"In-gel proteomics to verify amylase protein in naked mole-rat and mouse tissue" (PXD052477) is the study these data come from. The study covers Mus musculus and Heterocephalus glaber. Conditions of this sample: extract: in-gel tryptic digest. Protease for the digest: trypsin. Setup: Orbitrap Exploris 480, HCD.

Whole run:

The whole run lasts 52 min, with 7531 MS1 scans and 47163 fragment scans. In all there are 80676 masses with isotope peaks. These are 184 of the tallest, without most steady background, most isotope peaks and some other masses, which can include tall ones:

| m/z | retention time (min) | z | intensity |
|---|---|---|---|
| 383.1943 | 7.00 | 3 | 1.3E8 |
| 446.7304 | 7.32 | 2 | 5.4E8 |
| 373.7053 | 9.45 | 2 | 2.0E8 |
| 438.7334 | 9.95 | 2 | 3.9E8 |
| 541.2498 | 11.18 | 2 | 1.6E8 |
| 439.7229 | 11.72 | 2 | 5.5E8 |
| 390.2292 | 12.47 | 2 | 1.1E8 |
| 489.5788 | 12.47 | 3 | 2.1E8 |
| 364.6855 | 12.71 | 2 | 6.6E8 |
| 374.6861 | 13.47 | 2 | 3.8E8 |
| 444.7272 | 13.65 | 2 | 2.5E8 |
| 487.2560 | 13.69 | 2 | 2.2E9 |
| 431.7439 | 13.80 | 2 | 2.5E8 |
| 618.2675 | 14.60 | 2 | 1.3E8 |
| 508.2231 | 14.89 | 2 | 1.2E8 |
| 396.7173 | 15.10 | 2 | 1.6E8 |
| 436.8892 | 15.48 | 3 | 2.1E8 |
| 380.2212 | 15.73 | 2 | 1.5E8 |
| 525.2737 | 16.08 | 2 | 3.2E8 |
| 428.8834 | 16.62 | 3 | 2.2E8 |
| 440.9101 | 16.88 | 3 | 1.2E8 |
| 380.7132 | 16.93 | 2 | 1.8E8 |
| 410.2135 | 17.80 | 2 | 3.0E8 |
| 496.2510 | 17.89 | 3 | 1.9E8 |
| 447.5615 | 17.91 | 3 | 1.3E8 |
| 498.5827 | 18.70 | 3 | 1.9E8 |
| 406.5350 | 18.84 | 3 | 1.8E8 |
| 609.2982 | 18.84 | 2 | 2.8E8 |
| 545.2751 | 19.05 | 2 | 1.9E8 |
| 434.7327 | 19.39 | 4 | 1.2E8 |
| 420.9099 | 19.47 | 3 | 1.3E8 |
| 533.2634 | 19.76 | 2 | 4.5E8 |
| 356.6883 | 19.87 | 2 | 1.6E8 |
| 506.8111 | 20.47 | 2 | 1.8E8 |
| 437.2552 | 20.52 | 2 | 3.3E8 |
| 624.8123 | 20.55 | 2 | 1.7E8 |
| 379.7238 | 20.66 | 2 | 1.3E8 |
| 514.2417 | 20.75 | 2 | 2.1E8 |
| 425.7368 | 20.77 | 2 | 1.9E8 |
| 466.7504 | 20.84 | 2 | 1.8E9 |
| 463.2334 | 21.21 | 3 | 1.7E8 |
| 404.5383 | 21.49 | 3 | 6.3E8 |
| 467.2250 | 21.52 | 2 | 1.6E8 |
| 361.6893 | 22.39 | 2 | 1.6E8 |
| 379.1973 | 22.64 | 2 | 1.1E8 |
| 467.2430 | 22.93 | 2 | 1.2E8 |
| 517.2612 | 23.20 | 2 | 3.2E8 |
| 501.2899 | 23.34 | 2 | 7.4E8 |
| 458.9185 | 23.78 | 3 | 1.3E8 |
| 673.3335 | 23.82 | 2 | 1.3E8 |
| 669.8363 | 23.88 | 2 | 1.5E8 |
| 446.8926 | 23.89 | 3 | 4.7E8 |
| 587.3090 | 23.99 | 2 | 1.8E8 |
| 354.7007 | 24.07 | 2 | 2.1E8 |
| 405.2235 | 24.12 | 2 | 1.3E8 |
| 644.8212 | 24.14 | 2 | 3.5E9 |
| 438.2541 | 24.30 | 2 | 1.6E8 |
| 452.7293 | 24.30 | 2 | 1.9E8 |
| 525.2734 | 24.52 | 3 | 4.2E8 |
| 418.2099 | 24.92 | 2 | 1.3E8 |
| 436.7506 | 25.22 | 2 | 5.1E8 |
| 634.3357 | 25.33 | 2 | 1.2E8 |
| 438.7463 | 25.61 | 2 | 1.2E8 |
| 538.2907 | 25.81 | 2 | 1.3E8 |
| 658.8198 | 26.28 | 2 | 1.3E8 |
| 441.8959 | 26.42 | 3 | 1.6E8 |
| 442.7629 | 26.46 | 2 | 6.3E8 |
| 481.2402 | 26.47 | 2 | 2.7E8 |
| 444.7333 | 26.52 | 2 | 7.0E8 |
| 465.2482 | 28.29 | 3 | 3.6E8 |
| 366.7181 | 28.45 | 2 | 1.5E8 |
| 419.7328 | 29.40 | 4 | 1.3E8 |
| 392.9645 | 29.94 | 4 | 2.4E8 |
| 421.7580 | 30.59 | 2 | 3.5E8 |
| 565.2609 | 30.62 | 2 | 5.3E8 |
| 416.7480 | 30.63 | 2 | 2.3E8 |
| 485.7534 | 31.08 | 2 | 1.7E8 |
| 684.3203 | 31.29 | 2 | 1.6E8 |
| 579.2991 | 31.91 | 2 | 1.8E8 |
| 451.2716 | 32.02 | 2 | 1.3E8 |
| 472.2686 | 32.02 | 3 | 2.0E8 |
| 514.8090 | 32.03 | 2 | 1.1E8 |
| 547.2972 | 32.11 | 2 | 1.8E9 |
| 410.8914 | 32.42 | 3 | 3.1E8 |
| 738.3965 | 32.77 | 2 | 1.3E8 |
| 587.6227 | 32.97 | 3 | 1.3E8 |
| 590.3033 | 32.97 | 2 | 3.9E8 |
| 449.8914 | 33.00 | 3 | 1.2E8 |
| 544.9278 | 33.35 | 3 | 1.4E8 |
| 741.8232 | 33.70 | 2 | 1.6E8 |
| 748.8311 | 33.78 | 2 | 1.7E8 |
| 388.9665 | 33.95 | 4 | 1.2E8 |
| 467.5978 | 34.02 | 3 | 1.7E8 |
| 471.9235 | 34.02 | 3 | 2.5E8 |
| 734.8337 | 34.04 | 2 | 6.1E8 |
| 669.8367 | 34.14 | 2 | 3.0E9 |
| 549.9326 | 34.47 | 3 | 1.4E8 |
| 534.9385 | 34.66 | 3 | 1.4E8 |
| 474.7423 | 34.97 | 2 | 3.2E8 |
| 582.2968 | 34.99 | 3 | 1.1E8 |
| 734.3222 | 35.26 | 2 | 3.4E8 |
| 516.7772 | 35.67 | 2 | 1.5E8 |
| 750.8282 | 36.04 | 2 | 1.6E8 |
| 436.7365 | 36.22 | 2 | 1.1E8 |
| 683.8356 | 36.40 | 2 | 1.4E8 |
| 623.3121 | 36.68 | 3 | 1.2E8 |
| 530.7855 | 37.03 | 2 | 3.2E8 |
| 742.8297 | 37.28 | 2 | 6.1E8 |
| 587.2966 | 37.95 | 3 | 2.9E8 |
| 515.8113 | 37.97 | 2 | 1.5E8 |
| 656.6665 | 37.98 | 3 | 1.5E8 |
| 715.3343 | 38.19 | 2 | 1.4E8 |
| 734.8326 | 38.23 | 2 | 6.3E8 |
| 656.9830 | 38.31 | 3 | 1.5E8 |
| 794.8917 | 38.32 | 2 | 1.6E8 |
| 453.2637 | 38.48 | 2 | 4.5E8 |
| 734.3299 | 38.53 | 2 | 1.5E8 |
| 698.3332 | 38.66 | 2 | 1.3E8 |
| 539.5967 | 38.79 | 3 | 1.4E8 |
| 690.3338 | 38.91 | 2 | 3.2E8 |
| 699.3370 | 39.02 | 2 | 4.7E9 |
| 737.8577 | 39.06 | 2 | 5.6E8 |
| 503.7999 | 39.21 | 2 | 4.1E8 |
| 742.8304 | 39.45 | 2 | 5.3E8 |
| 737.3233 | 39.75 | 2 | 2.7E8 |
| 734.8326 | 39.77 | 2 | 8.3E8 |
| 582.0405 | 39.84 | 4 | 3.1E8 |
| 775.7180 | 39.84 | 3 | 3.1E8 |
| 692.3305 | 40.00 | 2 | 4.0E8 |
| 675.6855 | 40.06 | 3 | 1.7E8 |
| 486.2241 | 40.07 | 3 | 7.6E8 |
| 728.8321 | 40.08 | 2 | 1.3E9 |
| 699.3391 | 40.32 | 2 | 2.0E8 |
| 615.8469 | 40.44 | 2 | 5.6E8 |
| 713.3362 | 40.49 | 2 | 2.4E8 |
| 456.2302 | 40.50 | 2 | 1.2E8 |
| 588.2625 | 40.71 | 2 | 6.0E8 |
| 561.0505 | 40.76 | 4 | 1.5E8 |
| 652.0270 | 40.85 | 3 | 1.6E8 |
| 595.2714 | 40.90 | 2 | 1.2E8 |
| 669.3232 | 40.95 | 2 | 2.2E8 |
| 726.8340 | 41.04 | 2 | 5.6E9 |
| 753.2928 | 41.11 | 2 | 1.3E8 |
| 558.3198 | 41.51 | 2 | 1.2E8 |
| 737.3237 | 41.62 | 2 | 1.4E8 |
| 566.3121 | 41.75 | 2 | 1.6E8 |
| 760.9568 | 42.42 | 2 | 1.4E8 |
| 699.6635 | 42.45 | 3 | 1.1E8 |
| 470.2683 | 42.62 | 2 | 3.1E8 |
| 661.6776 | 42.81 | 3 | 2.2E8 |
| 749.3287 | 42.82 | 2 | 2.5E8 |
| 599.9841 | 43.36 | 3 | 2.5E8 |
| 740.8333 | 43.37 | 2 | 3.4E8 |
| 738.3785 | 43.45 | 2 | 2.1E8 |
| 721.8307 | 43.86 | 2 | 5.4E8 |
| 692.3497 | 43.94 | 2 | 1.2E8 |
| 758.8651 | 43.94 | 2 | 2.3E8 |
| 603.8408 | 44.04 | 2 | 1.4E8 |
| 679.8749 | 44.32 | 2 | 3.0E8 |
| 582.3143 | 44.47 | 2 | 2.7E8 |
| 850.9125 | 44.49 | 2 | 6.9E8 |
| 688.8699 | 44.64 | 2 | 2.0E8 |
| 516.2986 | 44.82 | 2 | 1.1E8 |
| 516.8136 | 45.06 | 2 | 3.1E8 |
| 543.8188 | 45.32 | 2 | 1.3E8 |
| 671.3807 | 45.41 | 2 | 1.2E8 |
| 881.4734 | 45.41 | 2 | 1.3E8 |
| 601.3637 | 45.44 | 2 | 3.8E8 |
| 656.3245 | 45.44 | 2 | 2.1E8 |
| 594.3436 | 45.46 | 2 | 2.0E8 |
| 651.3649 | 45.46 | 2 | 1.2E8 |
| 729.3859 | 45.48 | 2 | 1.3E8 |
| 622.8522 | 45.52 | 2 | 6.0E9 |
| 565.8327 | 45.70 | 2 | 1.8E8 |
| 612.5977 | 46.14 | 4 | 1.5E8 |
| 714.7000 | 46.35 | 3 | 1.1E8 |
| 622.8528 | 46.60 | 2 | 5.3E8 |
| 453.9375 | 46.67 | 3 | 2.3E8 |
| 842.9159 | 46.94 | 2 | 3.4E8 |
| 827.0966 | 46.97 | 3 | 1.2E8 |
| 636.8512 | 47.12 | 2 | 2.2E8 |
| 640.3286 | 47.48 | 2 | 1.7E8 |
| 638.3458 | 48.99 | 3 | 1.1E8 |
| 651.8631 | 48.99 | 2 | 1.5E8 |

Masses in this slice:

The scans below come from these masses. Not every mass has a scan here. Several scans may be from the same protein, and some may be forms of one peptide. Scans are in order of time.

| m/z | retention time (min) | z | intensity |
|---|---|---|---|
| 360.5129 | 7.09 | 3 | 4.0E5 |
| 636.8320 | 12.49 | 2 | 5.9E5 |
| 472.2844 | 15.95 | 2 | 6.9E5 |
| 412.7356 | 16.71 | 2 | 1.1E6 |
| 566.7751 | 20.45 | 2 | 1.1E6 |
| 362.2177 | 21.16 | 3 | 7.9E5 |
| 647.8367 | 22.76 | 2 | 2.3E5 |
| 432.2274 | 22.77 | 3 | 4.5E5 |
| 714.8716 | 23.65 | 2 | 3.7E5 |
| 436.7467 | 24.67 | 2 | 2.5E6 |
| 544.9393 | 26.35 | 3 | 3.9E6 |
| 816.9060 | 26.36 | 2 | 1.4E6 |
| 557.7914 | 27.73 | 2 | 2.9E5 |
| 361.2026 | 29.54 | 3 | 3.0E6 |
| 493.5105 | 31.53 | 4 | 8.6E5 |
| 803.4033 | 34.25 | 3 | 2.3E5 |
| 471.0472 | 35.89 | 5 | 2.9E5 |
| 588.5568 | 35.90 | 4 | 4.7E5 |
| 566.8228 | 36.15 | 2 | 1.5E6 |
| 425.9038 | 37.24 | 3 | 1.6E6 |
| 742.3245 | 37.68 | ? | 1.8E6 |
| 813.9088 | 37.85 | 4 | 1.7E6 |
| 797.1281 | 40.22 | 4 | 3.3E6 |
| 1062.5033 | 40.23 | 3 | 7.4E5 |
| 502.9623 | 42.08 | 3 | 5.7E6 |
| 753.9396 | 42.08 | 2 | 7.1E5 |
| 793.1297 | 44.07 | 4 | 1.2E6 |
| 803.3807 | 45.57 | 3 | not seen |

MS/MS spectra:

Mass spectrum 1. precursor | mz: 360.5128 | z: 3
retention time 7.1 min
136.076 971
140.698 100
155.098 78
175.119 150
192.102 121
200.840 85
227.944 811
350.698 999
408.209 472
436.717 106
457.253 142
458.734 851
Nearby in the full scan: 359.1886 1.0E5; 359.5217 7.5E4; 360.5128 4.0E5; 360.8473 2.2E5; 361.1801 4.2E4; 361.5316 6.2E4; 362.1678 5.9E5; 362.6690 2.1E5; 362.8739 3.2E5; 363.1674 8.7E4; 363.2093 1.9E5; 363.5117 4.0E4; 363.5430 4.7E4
Leading candidate: YTDSRGQPR - 0.99
Protein: T-complex protein 1 subunit alpha (TCP1, A0A0P6J6Q2, Heterocephalus glaber)
Peak labels:
| m/z | ion |
|---|---|
| 350.698 | y6^2+ |
| 136.076 | Y immonium |
| 458.734 | y8^2+ |
| 408.209 | y7^2+ |
| 175.119 | y1 |
| 457.253 | y4 |
| 192.102 | y3-NH3^2+ |

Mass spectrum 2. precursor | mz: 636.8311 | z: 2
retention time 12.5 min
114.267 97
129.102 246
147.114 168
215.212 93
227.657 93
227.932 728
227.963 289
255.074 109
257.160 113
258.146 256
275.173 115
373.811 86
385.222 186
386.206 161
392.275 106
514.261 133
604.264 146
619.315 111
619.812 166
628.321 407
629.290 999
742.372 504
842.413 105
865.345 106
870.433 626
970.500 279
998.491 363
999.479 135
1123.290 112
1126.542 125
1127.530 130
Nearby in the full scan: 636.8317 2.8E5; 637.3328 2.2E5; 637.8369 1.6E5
Leading candidate: RVEEN[Deamidated]IQQQK - 0.95
Protein: Desmoplakin (Dsp, A0AAX6PBQ4, Heterocephalus glaber)
Peak labels:
| m/z | ion |
|---|---|
| 629.290 | b5 |
| 870.433 | b7 |
| 742.372 | b6 |
| 628.321 | prec-NH3^2+ |
| 998.491 | b8 |
| 970.500 | a8 |
| 258.146 | y2-NH3 |
| 129.102 | y1-H2O |
| 385.222 | b3 |
| 147.114 | y1 |
| 386.206 | y3-NH3 |
| 999.479 | y8-H2O |
| 514.261 | b4 |
| 1126.542 | b9 |
| 275.173 | y2 |
| 257.160 | y2-H2O |

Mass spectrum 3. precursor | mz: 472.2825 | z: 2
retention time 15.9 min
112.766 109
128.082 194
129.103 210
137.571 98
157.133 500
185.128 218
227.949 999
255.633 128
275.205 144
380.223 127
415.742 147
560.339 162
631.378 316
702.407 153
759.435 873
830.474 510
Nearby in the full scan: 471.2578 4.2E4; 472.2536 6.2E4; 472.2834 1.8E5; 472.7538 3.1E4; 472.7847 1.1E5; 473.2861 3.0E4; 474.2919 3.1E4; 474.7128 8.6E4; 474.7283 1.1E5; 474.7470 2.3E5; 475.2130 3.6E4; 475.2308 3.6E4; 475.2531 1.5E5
Leading candidate: LAGAAGLDKK - 0.99
Protein: Thymocyte nuclear protein 1 (Thyn1, A0AAX6Q0K2, Heterocephalus glaber)
Peak labels:
| m/z | ion |
|---|---|
| 759.435 | y8 |
| 830.474 | y9 |
| 157.133 | a2 |
| 631.378 | y6 |
| 185.128 | b2 |
| 129.103 | y1-H2O |
| 560.339 | y5 |
| 702.407 | y7 |
| 415.742 | y9^2+ |
| 275.205 | y2 |
| 380.223 | y8^2+ |

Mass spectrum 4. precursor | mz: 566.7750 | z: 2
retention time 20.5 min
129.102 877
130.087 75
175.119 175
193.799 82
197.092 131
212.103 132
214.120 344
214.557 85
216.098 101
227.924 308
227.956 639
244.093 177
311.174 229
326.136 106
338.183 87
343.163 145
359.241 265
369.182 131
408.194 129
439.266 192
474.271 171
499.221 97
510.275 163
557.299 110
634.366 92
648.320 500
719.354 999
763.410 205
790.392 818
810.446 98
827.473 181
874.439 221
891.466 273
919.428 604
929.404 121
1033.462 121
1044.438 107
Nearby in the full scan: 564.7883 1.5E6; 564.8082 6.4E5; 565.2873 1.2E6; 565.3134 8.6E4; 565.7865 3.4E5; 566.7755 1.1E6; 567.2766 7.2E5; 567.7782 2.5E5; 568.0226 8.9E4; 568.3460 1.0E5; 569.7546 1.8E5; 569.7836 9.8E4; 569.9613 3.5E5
Leading candidate: VNEAAC[Propionamide]DIAR - 0.90
Protein: Betaine--homocysteine S-methyltransferase 1 (BHMT, A0A0N8EUD2, Heterocephalus glaber)
Peak labels:
| m/z | ion |
|---|---|
| 719.354 | y6 |
| 790.392 | y7 |
| 919.428 | y8 |
| 648.320 | y5 |
| 214.120 | b2 |
| 359.241 | y3 |
| 244.093 | int(NE) |
| 175.119 | y1 |
| 474.271 | y4 |
| 343.163 | b3 |
| 197.092 | b2-NH3 |
| 1033.462 | y9 |
| 326.136 | b3-NH3 |
| 216.098 | int(NE-CO) |

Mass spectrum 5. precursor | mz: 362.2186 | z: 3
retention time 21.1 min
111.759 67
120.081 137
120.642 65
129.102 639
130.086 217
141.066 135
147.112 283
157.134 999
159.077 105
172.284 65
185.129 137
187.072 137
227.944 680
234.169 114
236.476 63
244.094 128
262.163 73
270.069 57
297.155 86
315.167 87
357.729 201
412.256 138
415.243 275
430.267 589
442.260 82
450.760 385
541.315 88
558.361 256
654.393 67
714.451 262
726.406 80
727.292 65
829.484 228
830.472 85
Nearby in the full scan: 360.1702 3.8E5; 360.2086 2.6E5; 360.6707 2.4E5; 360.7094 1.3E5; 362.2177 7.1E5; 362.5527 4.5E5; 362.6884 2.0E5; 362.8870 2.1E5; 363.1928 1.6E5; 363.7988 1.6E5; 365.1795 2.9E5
Leading candidate: AIADGVKPSVK - 0.99
Protein: Urocanate hydratase (Uroc1, G5B0V5, Heterocephalus glaber)
Peak labels:
| m/z | ion |
|---|---|
| 157.134 | a2 |
| 129.102 | y1-H2O |
| 430.267 | y4 |
| 450.760 | y9^2+ |
| 147.112 | y1 |
| 415.243 | y8^2+ |
| 714.451 | y7 |
| 558.361 | y5 |
| 829.484 | y8 |
| 130.086 | y1-NH3 |
| 357.729 | y7^2+ |
| 412.256 | y4-H2O |
| 185.129 | b2 |
| 187.072 | int(AD) |
| 244.094 | int(ADG) |
| 159.077 | int(AD-CO) |

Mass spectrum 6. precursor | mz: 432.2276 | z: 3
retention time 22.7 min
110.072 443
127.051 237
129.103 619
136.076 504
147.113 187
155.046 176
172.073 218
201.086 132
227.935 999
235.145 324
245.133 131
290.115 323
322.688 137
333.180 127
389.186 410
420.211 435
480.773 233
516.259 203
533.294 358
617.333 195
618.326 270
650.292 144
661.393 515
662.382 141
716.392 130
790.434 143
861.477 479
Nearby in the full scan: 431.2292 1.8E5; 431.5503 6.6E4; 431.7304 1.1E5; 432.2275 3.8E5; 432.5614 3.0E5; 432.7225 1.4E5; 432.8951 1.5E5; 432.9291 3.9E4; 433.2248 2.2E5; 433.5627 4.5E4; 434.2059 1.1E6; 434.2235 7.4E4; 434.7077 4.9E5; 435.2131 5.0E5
Leading candidate: GNYVAEKISGEK - 0.99
Protein: Betaine--homocysteine S-methyltransferase 1 (BHMT, A0A0N8EUD2, Heterocephalus glaber)
Peak labels:
| m/z | ion |
|---|---|
| 129.103 | y1-H2O |
| 661.393 | y6 |
| 136.076 | Y immonium |
| 861.477 | y8 |
| 420.211 | y4 |
| 533.294 | y5 |
| 480.773 | y9^2+ |
| 172.073 | b2 |
| 147.113 | y1 |
| 155.046 | b2-NH3 |
| 790.434 | y7 |
| 322.688 | y6-NH3^2+ |
| 201.086 | int(AE) |
| 333.180 | y3 |

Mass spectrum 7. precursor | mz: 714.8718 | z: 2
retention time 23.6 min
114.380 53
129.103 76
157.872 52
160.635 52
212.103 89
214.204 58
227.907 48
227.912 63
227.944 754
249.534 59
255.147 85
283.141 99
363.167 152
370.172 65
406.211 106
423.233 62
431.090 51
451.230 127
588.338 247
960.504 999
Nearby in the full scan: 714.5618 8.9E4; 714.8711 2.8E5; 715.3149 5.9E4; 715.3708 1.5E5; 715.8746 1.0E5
Leading candidate: GGPASVPSTSPGTSVK - 0.90
Protein: Dynein light intermediate chain (DYNC1LI2, A0A0P6JFF4, Heterocephalus glaber)
Peak labels:
| m/z | ion |
|---|---|
| 960.504 | y10 |
| 588.338 | y6 |
| 451.230 | b6-H2O |
| 283.141 | b4 |
| 212.103 | b3 |
| 255.147 | a4 |
| 129.103 | y1-H2O |
| 370.172 | b5 |

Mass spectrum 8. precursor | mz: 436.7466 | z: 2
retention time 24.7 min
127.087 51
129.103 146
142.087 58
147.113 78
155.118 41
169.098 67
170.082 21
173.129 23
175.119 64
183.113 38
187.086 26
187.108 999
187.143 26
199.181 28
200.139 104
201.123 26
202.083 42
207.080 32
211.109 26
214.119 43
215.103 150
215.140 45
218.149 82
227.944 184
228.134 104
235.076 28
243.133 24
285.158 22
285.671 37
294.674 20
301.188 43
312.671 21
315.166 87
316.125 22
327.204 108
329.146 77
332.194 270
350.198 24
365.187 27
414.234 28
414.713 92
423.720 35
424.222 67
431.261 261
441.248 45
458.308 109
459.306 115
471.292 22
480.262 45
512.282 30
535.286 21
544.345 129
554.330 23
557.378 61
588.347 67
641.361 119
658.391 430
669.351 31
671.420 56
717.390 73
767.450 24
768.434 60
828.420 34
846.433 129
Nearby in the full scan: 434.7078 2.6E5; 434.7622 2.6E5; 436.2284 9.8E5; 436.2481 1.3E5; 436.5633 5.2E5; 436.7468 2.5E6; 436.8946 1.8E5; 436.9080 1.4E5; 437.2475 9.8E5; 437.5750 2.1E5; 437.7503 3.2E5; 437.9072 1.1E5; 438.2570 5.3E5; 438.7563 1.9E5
Leading candidate: DVNLVNAK - 0.99
Protein: D-3-phosphoglycerate dehydrogenase (Phgdh, Q61753, Mus musculus)
Peak labels:
| m/z | ion |
|---|---|
| 187.108 | a2 |
| 658.391 | y6 |
| 332.194 | y3 |
| 431.261 | y4 |
| 215.103 | b2 |
| 129.103 | y1-H2O |
| 544.345 | y5 |
| 641.361 | y6-NH3 |
| 327.204 | int(VNL) |
| 228.134 | int(NL) |
| 200.139 | y2-H2O |
| 315.166 | y3-NH3 |
| 218.149 | y2 |
| 147.113 | y1 |
| 329.146 | b3 |
| 424.222 | b4-H2O |
| 441.248 | int(NLVN) |
| 214.119 | int(VN) |
| 414.234 | y4-NH3 |
| 201.123 | y2-NH3 |
| 285.158 | int(VNA) |
Another precursor seems to contribute: M[Oxidation]SLIEEEGVKR (3+), giving y1 175.119, b2 235.076, y4 459.306, y5 588.347, y6 717.390, y7 846.433

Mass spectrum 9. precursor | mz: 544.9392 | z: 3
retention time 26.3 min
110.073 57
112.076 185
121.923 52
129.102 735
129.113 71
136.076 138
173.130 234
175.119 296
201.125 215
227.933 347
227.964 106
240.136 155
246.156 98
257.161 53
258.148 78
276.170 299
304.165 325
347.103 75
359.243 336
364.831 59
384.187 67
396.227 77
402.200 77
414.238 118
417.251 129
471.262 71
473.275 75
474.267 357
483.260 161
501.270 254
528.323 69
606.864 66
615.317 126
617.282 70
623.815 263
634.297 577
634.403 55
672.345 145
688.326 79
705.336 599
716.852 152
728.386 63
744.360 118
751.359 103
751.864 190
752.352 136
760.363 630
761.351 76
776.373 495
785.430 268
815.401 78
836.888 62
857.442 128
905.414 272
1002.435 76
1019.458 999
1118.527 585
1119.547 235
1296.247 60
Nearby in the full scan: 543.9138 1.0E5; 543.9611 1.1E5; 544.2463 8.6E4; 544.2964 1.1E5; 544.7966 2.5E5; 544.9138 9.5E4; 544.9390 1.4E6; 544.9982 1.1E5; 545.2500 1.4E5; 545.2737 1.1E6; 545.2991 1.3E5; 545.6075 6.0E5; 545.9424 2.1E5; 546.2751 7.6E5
Relative to scan 4, this peptide measures about 500.26 Da heavier. Recurring here: that scan's y1, y3 and y4.
Leading candidate: ISGEKVNEAAC[Carbamidomethyl]DIAR - 0.99
Protein: Betaine--homocysteine S-methyltransferase 1 (BHMT, A0A0N8EUD2, Heterocephalus glaber)
Peak labels:
| m/z | ion |
|---|---|
| 1019.458 | y9 |
| 760.363 | y14^2+ |
| 705.336 | y6 |
| 1118.527 | y10 |
| 634.297 | y5 |
| 776.373 | y7 |
| 474.267 | y4 |
| 359.243 | y3 |
| 175.119 | y1 |
| 905.414 | y8 |
| 623.815 | y11^2+ |
| 173.130 | a2 |
| 201.125 | b2 |
| 240.136 | b3-H2O |
| 716.852 | y13^2+ |
| 857.442 | b8 |
| 414.238 | int(GEKV) |
| 751.359 | y14-H2O^2+ |
| 246.156 | y2 |
| 258.148 | b3 |
| 402.200 | int(SGEK) |
| 1002.435 | y9-NH3 |
| 347.103 | int(AC[Carbamidomethyl]D) |
| 129.113 | R immonium |
| 728.386 | b7 |

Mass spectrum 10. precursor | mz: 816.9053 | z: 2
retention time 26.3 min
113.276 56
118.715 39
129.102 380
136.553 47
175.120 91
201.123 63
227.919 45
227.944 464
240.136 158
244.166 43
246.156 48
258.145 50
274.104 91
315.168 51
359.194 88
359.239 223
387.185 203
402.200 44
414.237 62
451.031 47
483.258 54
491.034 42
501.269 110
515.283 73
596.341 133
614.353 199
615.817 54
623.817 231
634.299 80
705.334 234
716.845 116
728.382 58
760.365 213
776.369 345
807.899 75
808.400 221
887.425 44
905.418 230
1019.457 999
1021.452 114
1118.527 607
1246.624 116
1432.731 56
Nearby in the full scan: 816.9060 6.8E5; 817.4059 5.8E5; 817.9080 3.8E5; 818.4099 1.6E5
Same neutral mass as scan 9, at another charge and at about the same time. The peaks in common include scan 9's y6, y7, y8, y9, y10, y11^2+, y13^2+ and y14^2+.
Leading candidate: ISGEKVNEAAC[Carbamidomethyl]DIAR - 0.99
Protein: Betaine--homocysteine S-methyltransferase 1 (BHMT, A0A0N8EUD2, Heterocephalus glaber)
Peak labels:
| m/z | ion |
|---|---|
| 1019.457 | y9 |
| 1118.527 | y10 |
| 776.369 | y7 |
| 705.334 | y6 |
| 623.817 | y11^2+ |
| 905.418 | y8 |
| 359.239 | y3 |
| 808.400 | prec-NH3^2+ |
| 760.365 | y14^2+ |
| 387.185 | b4 |
| 614.353 | b6 |
| 240.136 | b3-H2O |
| 596.341 | b6-H2O |
| 1246.624 | y11 |
| 716.845 | y13^2+ |
| 175.120 | y1 |
| 274.104 | int(SGE) |
| 359.194 | a4 |
| 634.299 | y5 |
| 807.899 | prec-H2O^2+ |
| 515.283 | b5 |
| 201.123 | b2 |
| 414.237 | int(GEKV) |
| 315.168 | int(GEK) |
| 258.145 | b3 |
| 246.156 | y2 |
| 402.200 | int(SGEK) |

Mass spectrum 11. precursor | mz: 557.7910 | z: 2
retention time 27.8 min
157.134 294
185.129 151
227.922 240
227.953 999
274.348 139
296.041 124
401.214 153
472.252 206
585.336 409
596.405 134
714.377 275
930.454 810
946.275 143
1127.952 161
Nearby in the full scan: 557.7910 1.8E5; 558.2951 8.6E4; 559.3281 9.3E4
Leading candidate: AISEELAPER - 0.90
Protein: a variant or close relative of Betaine--homocysteine S-methyltransferase 1 (BHMT, A0A0N8EUD2, Heterocephalus glaber)
Peak labels:
| m/z | ion |
|---|---|
| 930.454 | y8 |
| 585.336 | y5 |
| 157.134 | a2 |
| 472.252 | y4 |
| 401.214 | y3 |
| 185.129 | b2 |

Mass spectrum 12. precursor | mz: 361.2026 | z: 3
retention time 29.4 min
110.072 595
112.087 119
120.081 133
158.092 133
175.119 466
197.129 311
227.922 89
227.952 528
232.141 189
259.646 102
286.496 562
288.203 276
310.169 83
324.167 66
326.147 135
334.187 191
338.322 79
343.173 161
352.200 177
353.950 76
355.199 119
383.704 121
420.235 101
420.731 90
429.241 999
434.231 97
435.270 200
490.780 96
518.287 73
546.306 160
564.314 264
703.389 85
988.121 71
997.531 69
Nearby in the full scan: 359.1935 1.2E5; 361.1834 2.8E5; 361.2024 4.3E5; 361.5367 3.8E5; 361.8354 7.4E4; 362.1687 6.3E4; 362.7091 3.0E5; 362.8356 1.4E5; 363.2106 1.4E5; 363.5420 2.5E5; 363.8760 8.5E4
Leading candidate: [Gln->pyro-Glu]-QLHREFLR - 0.99
Protein: Betaine--homocysteine S-methyltransferase 1 (BHMT, A0A0N8EUD2, Heterocephalus glaber)
Peak labels:
| m/z | ion |
|---|---|
| 429.241 | y6^2+ |
| 110.072 | H immonium |
| 286.496 | y6^3+ |
| 175.119 | y1 |
| 197.129 | a2 |
| 288.203 | y2 |
| 564.314 | y4 |
| 435.270 | y3 |
| 334.187 | a3 |
| 352.200 | y5-NH3^2+ |
| 546.306 | y4-H2O |
| 120.081 | F immonium |
| 158.092 | y1-NH3 |
| 355.199 | prec-H2O^3+ |
| 112.087 | R-NH3 immonium |
| 259.646 | b4^2+ |
| 420.235 | y6-H2O^2+ |
| 420.731 | y6-NH3^2+ |
| 703.389 | y5-NH3 |
| 518.287 | b4 |
| 324.167 | b5^2+ |

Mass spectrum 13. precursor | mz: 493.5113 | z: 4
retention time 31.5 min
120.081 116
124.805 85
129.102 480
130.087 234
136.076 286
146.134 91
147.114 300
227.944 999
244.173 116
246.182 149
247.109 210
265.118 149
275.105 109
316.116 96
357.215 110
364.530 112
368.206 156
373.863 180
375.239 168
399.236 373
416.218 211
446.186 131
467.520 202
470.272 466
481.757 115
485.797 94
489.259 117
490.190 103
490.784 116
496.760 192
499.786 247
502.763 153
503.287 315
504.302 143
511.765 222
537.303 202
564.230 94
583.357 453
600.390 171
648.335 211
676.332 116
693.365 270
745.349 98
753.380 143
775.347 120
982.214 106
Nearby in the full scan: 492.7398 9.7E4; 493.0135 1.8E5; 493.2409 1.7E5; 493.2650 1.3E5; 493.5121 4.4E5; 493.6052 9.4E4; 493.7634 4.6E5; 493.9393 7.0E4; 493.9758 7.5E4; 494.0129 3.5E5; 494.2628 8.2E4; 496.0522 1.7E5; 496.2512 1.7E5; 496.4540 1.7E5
Leading candidate: unknown

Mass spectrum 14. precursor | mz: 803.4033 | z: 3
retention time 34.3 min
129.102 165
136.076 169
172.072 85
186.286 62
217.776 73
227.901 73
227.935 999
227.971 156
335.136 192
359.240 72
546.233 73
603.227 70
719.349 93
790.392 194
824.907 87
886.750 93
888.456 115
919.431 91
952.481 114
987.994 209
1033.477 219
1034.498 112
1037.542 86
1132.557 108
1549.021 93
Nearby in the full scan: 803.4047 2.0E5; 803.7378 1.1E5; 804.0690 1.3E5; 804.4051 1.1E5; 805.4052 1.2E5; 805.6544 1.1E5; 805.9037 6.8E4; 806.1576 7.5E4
Leading candidate: no confident match

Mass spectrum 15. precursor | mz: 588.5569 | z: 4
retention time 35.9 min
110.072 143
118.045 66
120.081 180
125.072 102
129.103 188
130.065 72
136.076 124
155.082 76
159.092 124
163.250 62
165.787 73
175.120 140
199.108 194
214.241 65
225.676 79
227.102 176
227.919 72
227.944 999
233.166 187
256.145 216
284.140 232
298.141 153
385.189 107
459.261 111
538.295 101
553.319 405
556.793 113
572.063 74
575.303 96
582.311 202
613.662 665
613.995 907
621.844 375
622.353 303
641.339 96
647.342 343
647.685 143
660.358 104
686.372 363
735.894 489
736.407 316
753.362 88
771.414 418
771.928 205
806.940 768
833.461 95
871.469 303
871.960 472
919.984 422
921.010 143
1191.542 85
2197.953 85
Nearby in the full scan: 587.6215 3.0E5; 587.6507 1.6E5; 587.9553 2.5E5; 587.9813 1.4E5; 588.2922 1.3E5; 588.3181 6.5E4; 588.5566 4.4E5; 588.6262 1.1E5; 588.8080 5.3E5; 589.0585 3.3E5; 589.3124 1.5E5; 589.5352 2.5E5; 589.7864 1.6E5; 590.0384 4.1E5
Leading candidate: AGPWTPEAAVEHPEAVRQLHR - 0.99
Protein: Betaine--homocysteine S-methyltransferase 1 (BHMT, A0A0N8EUD2, Heterocephalus glaber)
Peak labels:
| m/z | ion |
|---|---|
| 613.995 | y16^3+ isotope |
| 806.940 | y14^2+ |
| 613.662 | y16^3+ |
| 735.894 | y12^2+ |
| 919.984 | y16^2+ |
| 771.414 | y13^2+ |
| 553.319 | y4 |
| 621.844 | y10^2+ |
| 686.372 | y11^2+ |
| 647.342 | y17^3+ |
| 871.469 | y15^2+ |
| 284.140 | int(PW) |
| 256.145 | int(PW-CO) |
| 199.108 | int(TP) |
| 227.102 | int(PE) |
| 298.141 | int(PEA) |
| 110.072 | H immonium |
| 175.120 | y1 |
| 159.092 | W immonium |
| 385.189 | int(PWT) |
| 538.295 | y14^3+ |
| 155.082 | int(GP) |

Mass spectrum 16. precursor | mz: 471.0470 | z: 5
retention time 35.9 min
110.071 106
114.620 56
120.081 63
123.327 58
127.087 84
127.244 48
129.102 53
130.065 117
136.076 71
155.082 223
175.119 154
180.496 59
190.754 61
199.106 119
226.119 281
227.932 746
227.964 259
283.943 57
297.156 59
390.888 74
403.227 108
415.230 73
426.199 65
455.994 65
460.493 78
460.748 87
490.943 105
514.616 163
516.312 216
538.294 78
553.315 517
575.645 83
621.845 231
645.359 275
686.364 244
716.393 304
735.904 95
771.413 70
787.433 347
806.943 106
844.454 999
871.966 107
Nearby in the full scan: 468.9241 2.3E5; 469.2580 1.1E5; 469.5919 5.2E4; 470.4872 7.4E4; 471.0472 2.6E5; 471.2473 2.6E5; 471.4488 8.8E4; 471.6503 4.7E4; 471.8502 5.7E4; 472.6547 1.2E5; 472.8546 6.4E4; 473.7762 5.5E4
Same neutral mass as scan 15, in a different charge state and at about the same time. Shared peaks include that scan's y1, y4, y10^2+, y11^2+, y12^2+, y13^2+, y14^2+ and y14^3+.
Leading candidate: AGPWTPEAAVEHPEAVRQLHR - 0.90
Protein: Betaine--homocysteine S-methyltransferase 1 (BHMT, A0A0N8EUD2, Heterocephalus glaber)
Peak labels:
| m/z | ion |
|---|---|
| 553.315 | y4 |
| 226.119 | b3 |
| 686.364 | y11^2+ |
| 621.845 | y10^2+ |
| 514.616 | y13^3+ |
| 175.119 | y1 |
| 110.071 | H immonium |
| 806.943 | y14^2+ |
| 490.943 | y12^3+ |
| 735.904 | y12^2+ |
| 538.294 | y14^3+ |
| 771.413 | y13^2+ |

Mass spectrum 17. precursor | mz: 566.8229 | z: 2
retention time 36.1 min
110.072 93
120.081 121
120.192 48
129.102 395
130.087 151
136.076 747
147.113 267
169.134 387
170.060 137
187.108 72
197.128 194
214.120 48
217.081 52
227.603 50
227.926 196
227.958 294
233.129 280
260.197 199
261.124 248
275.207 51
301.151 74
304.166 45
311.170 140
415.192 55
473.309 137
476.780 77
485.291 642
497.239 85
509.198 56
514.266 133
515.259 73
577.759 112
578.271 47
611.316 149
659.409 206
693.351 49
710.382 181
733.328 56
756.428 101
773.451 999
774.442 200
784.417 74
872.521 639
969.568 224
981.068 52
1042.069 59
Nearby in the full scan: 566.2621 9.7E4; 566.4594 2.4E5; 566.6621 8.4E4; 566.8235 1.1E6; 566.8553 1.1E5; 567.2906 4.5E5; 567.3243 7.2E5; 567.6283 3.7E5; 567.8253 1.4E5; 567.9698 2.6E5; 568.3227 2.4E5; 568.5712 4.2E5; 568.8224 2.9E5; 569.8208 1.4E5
Leading candidate: YPVNSVNVLK - 0.99
Protein: T-complex protein 1 subunit alpha (TCP1, A0A0P6J6Q2, Heterocephalus glaber)
Peak labels:
| m/z | ion |
|---|---|
| 773.451 | y7 |
| 136.076 | Y immonium |
| 485.291 | y9^2+ |
| 872.521 | y8 |
| 129.102 | y1-H2O |
| 169.134 | int(PV-CO) |
| 233.129 | a2 |
| 147.113 | y1 |
| 261.124 | b2 |
| 969.568 | y9 |
| 659.409 | y6 |
| 260.197 | y2 |
| 197.128 | int(PV) |
| 130.087 | y1-NH3 |
| 611.316 | int(PVNSVN) |
| 311.170 | int(PVN) |
| 473.309 | y4 |
| 756.428 | y7-NH3 |
| 476.780 | y9-NH3^2+ |
| 301.151 | int(VNS) |
| 187.108 | int(SV) |
| 415.192 | int(NSVN) |
| 214.120 | int(VN) |

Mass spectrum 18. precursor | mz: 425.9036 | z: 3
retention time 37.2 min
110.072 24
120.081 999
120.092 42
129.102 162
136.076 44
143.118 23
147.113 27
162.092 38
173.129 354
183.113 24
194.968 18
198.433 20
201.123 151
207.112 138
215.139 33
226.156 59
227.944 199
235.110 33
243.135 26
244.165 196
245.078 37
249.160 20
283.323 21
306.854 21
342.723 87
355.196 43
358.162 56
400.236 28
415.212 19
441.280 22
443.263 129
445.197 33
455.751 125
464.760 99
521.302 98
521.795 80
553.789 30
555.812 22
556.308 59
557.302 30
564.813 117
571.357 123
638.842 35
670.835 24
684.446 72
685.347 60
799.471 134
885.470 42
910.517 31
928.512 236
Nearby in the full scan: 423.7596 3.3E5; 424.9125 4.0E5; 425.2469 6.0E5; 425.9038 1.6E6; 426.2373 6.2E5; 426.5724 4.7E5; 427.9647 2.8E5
Leading candidate: FSIEDLKAQPK - 0.99
Protein: Thymocyte nuclear protein 1 (Thyn1, A0AAX6Q0K2, Heterocephalus glaber)
Peak labels:
| m/z | ion |
|---|---|
| 120.081 | F immonium |
| 173.129 | int(SI-CO) |
| 928.512 | y8 |
| 244.165 | y2 |
| 129.102 | y1-H2O |
| 201.123 | int(SI) |
| 207.112 | a2 |
| 799.471 | y7 |
| 443.263 | y4 |
| 455.751 | y8-H2O^2+ |
| 571.357 | y5 |
| 564.813 | y10^2+ |
| 464.760 | y8^2+ |
| 521.302 | y9^2+ |
| 342.723 | y6^2+ |
| 684.446 | y6 |
| 556.308 | y10-NH3^2+ |
| 226.156 | y2-H2O |
| 358.162 | int(IED) |
| 355.196 | y3-NH3 |
| 245.078 | int(ED) |
| 445.197 | int(SIED) |
| 215.139 | int(IE-CO) |
| 235.110 | b2 |
| 400.236 | y7^2+ |
| 147.113 | y1 |
| 243.135 | int(IE) |
| 183.113 | int(SI-H2O) |
| 441.280 | int(LKAQ) |
| 555.812 | y10-H2O^2+ |

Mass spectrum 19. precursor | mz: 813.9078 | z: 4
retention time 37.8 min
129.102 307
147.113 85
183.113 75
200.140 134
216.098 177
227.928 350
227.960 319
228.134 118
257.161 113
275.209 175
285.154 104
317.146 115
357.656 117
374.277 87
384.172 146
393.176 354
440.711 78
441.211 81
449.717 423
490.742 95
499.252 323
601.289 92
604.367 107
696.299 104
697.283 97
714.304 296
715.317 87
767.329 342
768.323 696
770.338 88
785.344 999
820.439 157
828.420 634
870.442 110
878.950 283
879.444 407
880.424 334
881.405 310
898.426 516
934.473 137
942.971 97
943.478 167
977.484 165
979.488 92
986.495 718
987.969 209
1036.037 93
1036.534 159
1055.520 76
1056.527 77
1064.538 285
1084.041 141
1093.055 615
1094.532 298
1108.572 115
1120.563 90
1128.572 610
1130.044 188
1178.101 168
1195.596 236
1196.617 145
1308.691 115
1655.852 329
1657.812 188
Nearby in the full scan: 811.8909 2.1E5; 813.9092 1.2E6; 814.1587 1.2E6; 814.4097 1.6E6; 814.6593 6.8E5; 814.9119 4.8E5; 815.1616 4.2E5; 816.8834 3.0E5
Leading candidate: QVADEGNALVAGGVSQTPSYLSC[Carbamidomethyl]KSETEVKK - 0.99
Protein: Betaine--homocysteine S-methyltransferase 1 (BHMT, A0A0N8EUD2, Heterocephalus glaber)
Peak labels:
| m/z | ion |
|---|---|
| 785.344 | b8 |
| 986.495 | y17^2+ |
| 768.323 | b8-NH3 |
| 828.420 | y14^2+ |
| 1093.055 | y20^2+ |
| 1128.572 | y21^2+ |
| 898.426 | b9 |
| 879.444 | y15^2+ isotope |
| 767.329 | b8-H2O |
| 880.424 | b9-H2O |
| 1655.852 | y14 |
| 881.405 | b9-NH3 |
| 129.102 | y1-H2O |
| 714.304 | b7 |
| 1064.538 | y19^2+ |
| 878.950 | y15^2+ |
| 1195.596 | y10 |
| 216.098 | int(SQ) |
| 275.209 | y2 |
| 1178.101 | y22^2+ |
| 943.478 | y16^2+ isotope |
| 977.484 | y17-H2O^2+ |
| 1036.534 | y18^2+ isotope |
| 820.439 | y7 |
| 1084.041 | y20-H2O^2+ |
| 934.473 | y16-NH3^2+ |
| 200.140 | a2 |
| 228.134 | b2 |
| 1308.691 | y11 |
| 1108.572 | y9 |
| 317.146 | int(SQT) |
| 870.442 | y15-NH3^2+ |
| 604.367 | y5 |
| 696.299 | b7-H2O |
| 697.283 | b7-NH3 |
| 942.971 | y16^2+ |
| 1036.037 | y18^2+ |
| 979.488 | b10-H2O |
| 374.277 | y3 |
| 147.113 | y1 |
| 1055.520 | y19-H2O^2+ |

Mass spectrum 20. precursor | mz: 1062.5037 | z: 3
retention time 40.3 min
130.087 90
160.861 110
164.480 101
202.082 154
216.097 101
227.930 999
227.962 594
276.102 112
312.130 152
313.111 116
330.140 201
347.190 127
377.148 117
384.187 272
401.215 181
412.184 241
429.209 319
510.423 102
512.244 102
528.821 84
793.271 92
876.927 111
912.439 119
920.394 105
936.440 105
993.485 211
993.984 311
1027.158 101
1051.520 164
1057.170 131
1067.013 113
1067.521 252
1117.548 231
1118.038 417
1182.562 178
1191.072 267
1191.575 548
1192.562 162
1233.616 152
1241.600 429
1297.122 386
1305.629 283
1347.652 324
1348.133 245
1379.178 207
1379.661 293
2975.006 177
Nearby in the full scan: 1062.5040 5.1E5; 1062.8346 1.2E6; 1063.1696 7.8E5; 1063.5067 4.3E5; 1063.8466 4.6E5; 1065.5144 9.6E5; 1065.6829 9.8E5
Leading candidate: AGSNVM[Oxidation]QTFTFYASEDKLENRGNYVAEK - 0.90
Protein: Betaine--homocysteine S-methyltransferase 1 (BHMT, A0A0N8EUD2, Heterocephalus glaber)
Peak labels:
| m/z | ion |
|---|---|
| 1191.575 | y20^2+ isotope |
| 1241.600 | y21^2+ |
| 1297.122 | y22-NH3^2+ |
| 429.209 | b5 |
| 993.984 | y17^2+ isotope |
| 1305.629 | y22^2+ |
| 1191.072 | y20^2+ |
| 1067.521 | y18^2+ isotope |
| 412.184 | b5-NH3 |
| 1117.548 | y19^2+ |
| 993.485 | y17^2+ |
| 330.140 | b4 |
| 401.215 | a5 |
| 1182.562 | y20-NH3^2+ |
| 312.130 | b4-H2O |
| 347.190 | y3 |
| 377.148 | int(M[Oxidation]QT) |
| 313.111 | b4-NH3 |
| 1067.013 | y18^2+ |
| 512.244 | b6-CH4SO |
| 216.097 | b3 |
| 130.087 | y1-NH3 |

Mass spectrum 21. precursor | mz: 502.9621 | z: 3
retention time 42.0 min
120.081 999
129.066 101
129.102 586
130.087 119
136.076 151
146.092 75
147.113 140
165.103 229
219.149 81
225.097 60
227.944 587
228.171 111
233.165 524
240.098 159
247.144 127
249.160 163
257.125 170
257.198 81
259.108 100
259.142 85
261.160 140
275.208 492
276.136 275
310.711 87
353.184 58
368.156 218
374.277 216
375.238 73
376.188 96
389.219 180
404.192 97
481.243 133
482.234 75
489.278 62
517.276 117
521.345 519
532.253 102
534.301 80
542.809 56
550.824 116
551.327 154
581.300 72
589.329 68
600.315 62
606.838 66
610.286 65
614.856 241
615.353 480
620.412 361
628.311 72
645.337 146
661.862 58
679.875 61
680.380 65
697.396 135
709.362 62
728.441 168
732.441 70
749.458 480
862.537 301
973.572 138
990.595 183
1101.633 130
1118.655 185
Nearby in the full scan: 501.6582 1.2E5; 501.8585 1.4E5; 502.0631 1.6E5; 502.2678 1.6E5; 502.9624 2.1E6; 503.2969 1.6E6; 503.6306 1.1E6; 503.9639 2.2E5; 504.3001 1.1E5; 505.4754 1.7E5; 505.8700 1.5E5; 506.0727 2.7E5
Leading candidate: IFQQQLEVFVKK - 0.99
Protein: Betaine--homocysteine S-methyltransferase 1 (BHMT, A0A0N8EUD2, Heterocephalus glaber)
Peak labels:
| m/z | ion |
|---|---|
| 120.081 | F immonium |
| 129.102 | y1-H2O |
| 233.165 | a2 |
| 521.345 | y4 |
| 275.208 | y2 |
| 749.458 | y6 |
| 615.353 | y10-NH3^2+ |
| 620.412 | y5 |
| 862.537 | y7 |
| 276.136 | int(FQ) |
| 614.856 | y10-H2O^2+ |
| 374.277 | y3 |
| 1118.655 | y9 |
| 990.595 | y8 |
| 389.219 | b3 |
| 257.125 | int(QQ) |
| 551.327 | y9-H2O^2+ isotope |
| 645.337 | b5 |
| 261.160 | b2 |
| 147.113 | y1 |
| 973.572 | y8-NH3 |
| 697.396 | y11^2+ |
| 1101.633 | y9-NH3 |
| 247.144 | int(VF) |
| 130.087 | y1-NH3 |
| 517.276 | b4 |
| 550.824 | y9-H2O^2+ |
| 228.171 | int(VK) |
| 532.253 | int(FQQQ) |
| 404.192 | int(FQQ) |
| 376.188 | int(EVF) |
| 310.711 | y5^2+ |
| 257.198 | y2-H2O |
| 219.149 | int(VF-CO) |
| 375.238 | int(FVK) |
| 628.311 | b5-NH3 |

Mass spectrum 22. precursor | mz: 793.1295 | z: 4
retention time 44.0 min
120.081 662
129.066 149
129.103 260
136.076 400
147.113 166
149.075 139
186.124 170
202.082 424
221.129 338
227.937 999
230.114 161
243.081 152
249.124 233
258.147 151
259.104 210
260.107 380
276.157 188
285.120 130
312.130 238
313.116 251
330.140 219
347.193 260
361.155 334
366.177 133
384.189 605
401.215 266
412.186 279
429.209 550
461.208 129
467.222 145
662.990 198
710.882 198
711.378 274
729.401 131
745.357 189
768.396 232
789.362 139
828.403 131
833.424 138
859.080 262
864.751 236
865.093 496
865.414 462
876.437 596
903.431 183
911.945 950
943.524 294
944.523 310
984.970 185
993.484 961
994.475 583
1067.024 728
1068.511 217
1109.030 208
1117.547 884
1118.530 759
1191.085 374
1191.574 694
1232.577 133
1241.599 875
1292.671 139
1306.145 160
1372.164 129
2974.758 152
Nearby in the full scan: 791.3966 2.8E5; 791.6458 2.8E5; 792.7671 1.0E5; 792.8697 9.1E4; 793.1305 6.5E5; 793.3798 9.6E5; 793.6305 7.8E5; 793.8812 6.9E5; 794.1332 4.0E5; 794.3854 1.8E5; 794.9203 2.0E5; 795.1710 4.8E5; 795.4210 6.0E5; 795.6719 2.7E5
Relative to scan 20, this peptide measures about 16.00 Da lighter. The peaks in common include that scan's b4, b5, y3, y17^2+, y18^2+, y19^2+, y20^2+ and y21^2+.
Leading candidate: AGSNVMQTFTFYASEDKLENRGNYVAEK - 0.99
Protein: Betaine--homocysteine S-methyltransferase 1 (BHMT, A0A0N8EUD2, Heterocephalus glaber)
Peak labels:
| m/z | ion |
|---|---|
| 993.484 | y17^2+ |
| 911.945 | y16^2+ |
| 1117.547 | y19^2+ |
| 1241.599 | y21^2+ |
| 1067.024 | y18^2+ |
| 120.081 | F immonium |
| 876.437 | y15^2+ |
| 429.209 | b5 |
| 202.082 | int(SN) |
| 136.076 | Y immonium |
| 260.107 | int(MQ) |
| 1191.085 | y20^2+ |
| 221.129 | int(TF-CO) |
| 361.155 | int(MQT) |
| 412.186 | b5-NH3 |
| 711.378 | y12^2+ isotope |
| 401.215 | a5 |
| 129.103 | y1-H2O |
| 347.193 | y3 |
| 313.116 | b4-NH3 |
| 312.130 | b4-H2O |
| 249.124 | int(TF) |
| 768.396 | y13^2+ |
| 330.140 | b4 |
| 259.104 | int(GSN) |
| 1109.030 | y19-NH3^2+ |
| 710.882 | y12^2+ |
| 745.357 | y19^3+ |
| 276.157 | y2 |
| 984.970 | y17-NH3^2+ |
| 903.431 | y16-NH3^2+ |
| 147.113 | y1 |
| 230.114 | int(QT) |
| 258.147 | y2-H2O |
| 129.066 | b2 |
| 1292.671 | y11 |
| 789.362 | b8 |
| 1232.577 | y21-H2O^2+ |

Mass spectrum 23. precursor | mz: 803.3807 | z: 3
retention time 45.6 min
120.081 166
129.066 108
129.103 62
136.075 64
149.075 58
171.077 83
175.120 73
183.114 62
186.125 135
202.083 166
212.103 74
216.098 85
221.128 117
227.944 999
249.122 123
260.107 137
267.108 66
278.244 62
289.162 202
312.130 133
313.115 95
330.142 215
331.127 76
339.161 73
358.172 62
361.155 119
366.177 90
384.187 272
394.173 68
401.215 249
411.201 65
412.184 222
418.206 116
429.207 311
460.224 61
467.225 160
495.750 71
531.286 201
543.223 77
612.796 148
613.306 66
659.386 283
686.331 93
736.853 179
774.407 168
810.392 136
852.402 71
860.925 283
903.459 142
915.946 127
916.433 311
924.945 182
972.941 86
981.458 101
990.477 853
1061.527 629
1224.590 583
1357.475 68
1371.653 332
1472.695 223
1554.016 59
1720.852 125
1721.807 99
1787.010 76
Compared with scan 22, this peptide measures about 761.37 Da lighter. Recurring here: scan 22's b2, b4 and b5. Moved by the same mass, divided by the ion's charge: scan 22's y15^2+ to 495.750 (y8^2+ here), y17^2+ to 612.796 (y10^2+ here), y18^2+ to 686.331 (y11^2+ here), y19^2+ to 736.853 (y12^2+ here), y20^2+ to 810.392 (y13^2+ here).
Leading candidate: AGSNVMQTFTFYASEDKLENR - 0.99
Protein: Betaine--homocysteine S-methyltransferase 1 (BHMT, A0A0N8EUD2, Heterocephalus glaber)
Peak labels:
| m/z | ion |
|---|---|
| 990.477 | y8 |
| 1061.527 | y9 |
| 1224.590 | y10 |
| 1371.653 | y11 |
| 429.207 | b5 |
| 916.433 | y15-NH3^2+ |
| 860.925 | y14^2+ |
| 659.386 | y5 |
| 401.215 | a5 |
| 1472.695 | y12 |
| 412.184 | b5-NH3 |
| 330.142 | b4 |
| 289.162 | y2 |
| 531.286 | y4 |
| 924.945 | y15^2+ |
| 736.853 | y12^2+ |
| 774.407 | y6 |
| 202.083 | int(SN) |
| 120.081 | F immonium |
| 612.796 | y10^2+ |
| 903.459 | y7 |
| 260.107 | int(MQ) |
| 810.392 | y13^2+ |
| 312.130 | b4-H2O |
| 915.946 | y15-H2O^2+ |
| 1720.852 | y14 |
| 249.122 | int(TF) |
| 361.155 | int(MQT) |
| 221.128 | int(TF-CO) |
| 418.206 | y3 |
| 129.066 | b2 |
| 981.458 | y16-H2O^2+ |
| 313.115 | b4-NH3 |
| 686.331 | y11^2+ |
| 216.098 | b3 |
| 543.223 | b6-NH3 |
| 175.120 | y1 |
| 495.750 | y8^2+ |
| 852.402 | y14-NH3^2+ |
| 411.201 | b5-H2O |
| 136.075 | Y immonium |
| 358.172 | int(GSNV) |
| 460.224 | int(VMQT) |

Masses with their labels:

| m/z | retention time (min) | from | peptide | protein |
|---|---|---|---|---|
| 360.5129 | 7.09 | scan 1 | YTDSRGQPR | TCP1 |
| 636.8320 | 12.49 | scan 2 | RVEEN[Deamidated]IQQQK | Dsp |
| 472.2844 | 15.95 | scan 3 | LAGAAGLDKK | Thyn1 |
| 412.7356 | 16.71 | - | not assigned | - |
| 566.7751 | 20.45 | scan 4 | VNEAAC[Propionamide]DIAR | BHMT |
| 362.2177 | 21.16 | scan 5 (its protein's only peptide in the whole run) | AIADGVKPSVK | Uroc1 (rests on one peptide) |
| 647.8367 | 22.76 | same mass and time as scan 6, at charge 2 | GNYVAEKISGEK | BHMT |
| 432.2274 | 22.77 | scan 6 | GNYVAEKISGEK | BHMT |
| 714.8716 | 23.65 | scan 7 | GGPASVPSTSPGTSVK | DYNC1LI2 |
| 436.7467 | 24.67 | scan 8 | DVNLVNAK | Phgdh |
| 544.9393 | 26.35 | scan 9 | ISGEKVNEAAC[Carbamidomethyl]DIAR | BHMT |
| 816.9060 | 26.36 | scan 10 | ISGEKVNEAAC[Carbamidomethyl]DIAR | BHMT |
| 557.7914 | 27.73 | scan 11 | AISEELAPER | a variant or close relative of BHMT |
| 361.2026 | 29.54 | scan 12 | [Gln->pyro-Glu]-QLHREFLR | BHMT |
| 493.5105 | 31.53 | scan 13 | not assigned | - |
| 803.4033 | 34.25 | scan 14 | not assigned | - |
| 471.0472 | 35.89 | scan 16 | AGPWTPEAAVEHPEAVRQLHR | BHMT |
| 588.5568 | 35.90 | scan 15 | AGPWTPEAAVEHPEAVRQLHR | BHMT |
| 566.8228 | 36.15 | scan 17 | YPVNSVNVLK | TCP1 |
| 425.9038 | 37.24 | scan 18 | FSIEDLKAQPK | Thyn1 |
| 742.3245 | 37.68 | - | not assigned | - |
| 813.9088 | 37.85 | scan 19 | QVADEGNALVAGGVSQTPSYLSC[Carbamidomethyl]KSETEVKK | BHMT |
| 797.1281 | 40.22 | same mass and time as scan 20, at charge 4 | AGSNVM[Oxidation]QTFTFYASEDKLENRGNYVAEK | BHMT |
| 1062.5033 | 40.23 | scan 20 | AGSNVM[Oxidation]QTFTFYASEDKLENRGNYVAEK | BHMT |
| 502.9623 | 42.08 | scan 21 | IFQQQLEVFVKK | BHMT |
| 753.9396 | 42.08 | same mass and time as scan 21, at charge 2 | IFQQQLEVFVKK | BHMT |
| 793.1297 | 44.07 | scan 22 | AGSNVMQTFTFYASEDKLENRGNYVAEK | BHMT |
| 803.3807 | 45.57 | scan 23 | AGSNVMQTFTFYASEDKLENR | BHMT |

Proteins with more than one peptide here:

- Scans 1 and 17: 2 peptides of T-complex protein 1 subunit alpha (TCP1, A0A0P6J6Q2, Heterocephalus glaber). These scans cover residues 181-199 of its 556 residues.
- Scans 3 and 18: 2 peptides of Thymocyte nuclear protein 1 (Thyn1, A0AAX6Q0K2, Heterocephalus glaber). These scans cover residues 8-17 and 76-86 of its 263 residues.
- Scans 4, 6, 9, 10, 11, 12, 15, 16, 19, 20, 21, 22 and 23: 10 peptides of Betaine--homocysteine S-methyltransferase 1 (BHMT, A0A0N8EUD2, Heterocephalus glaber) or of its close relatives.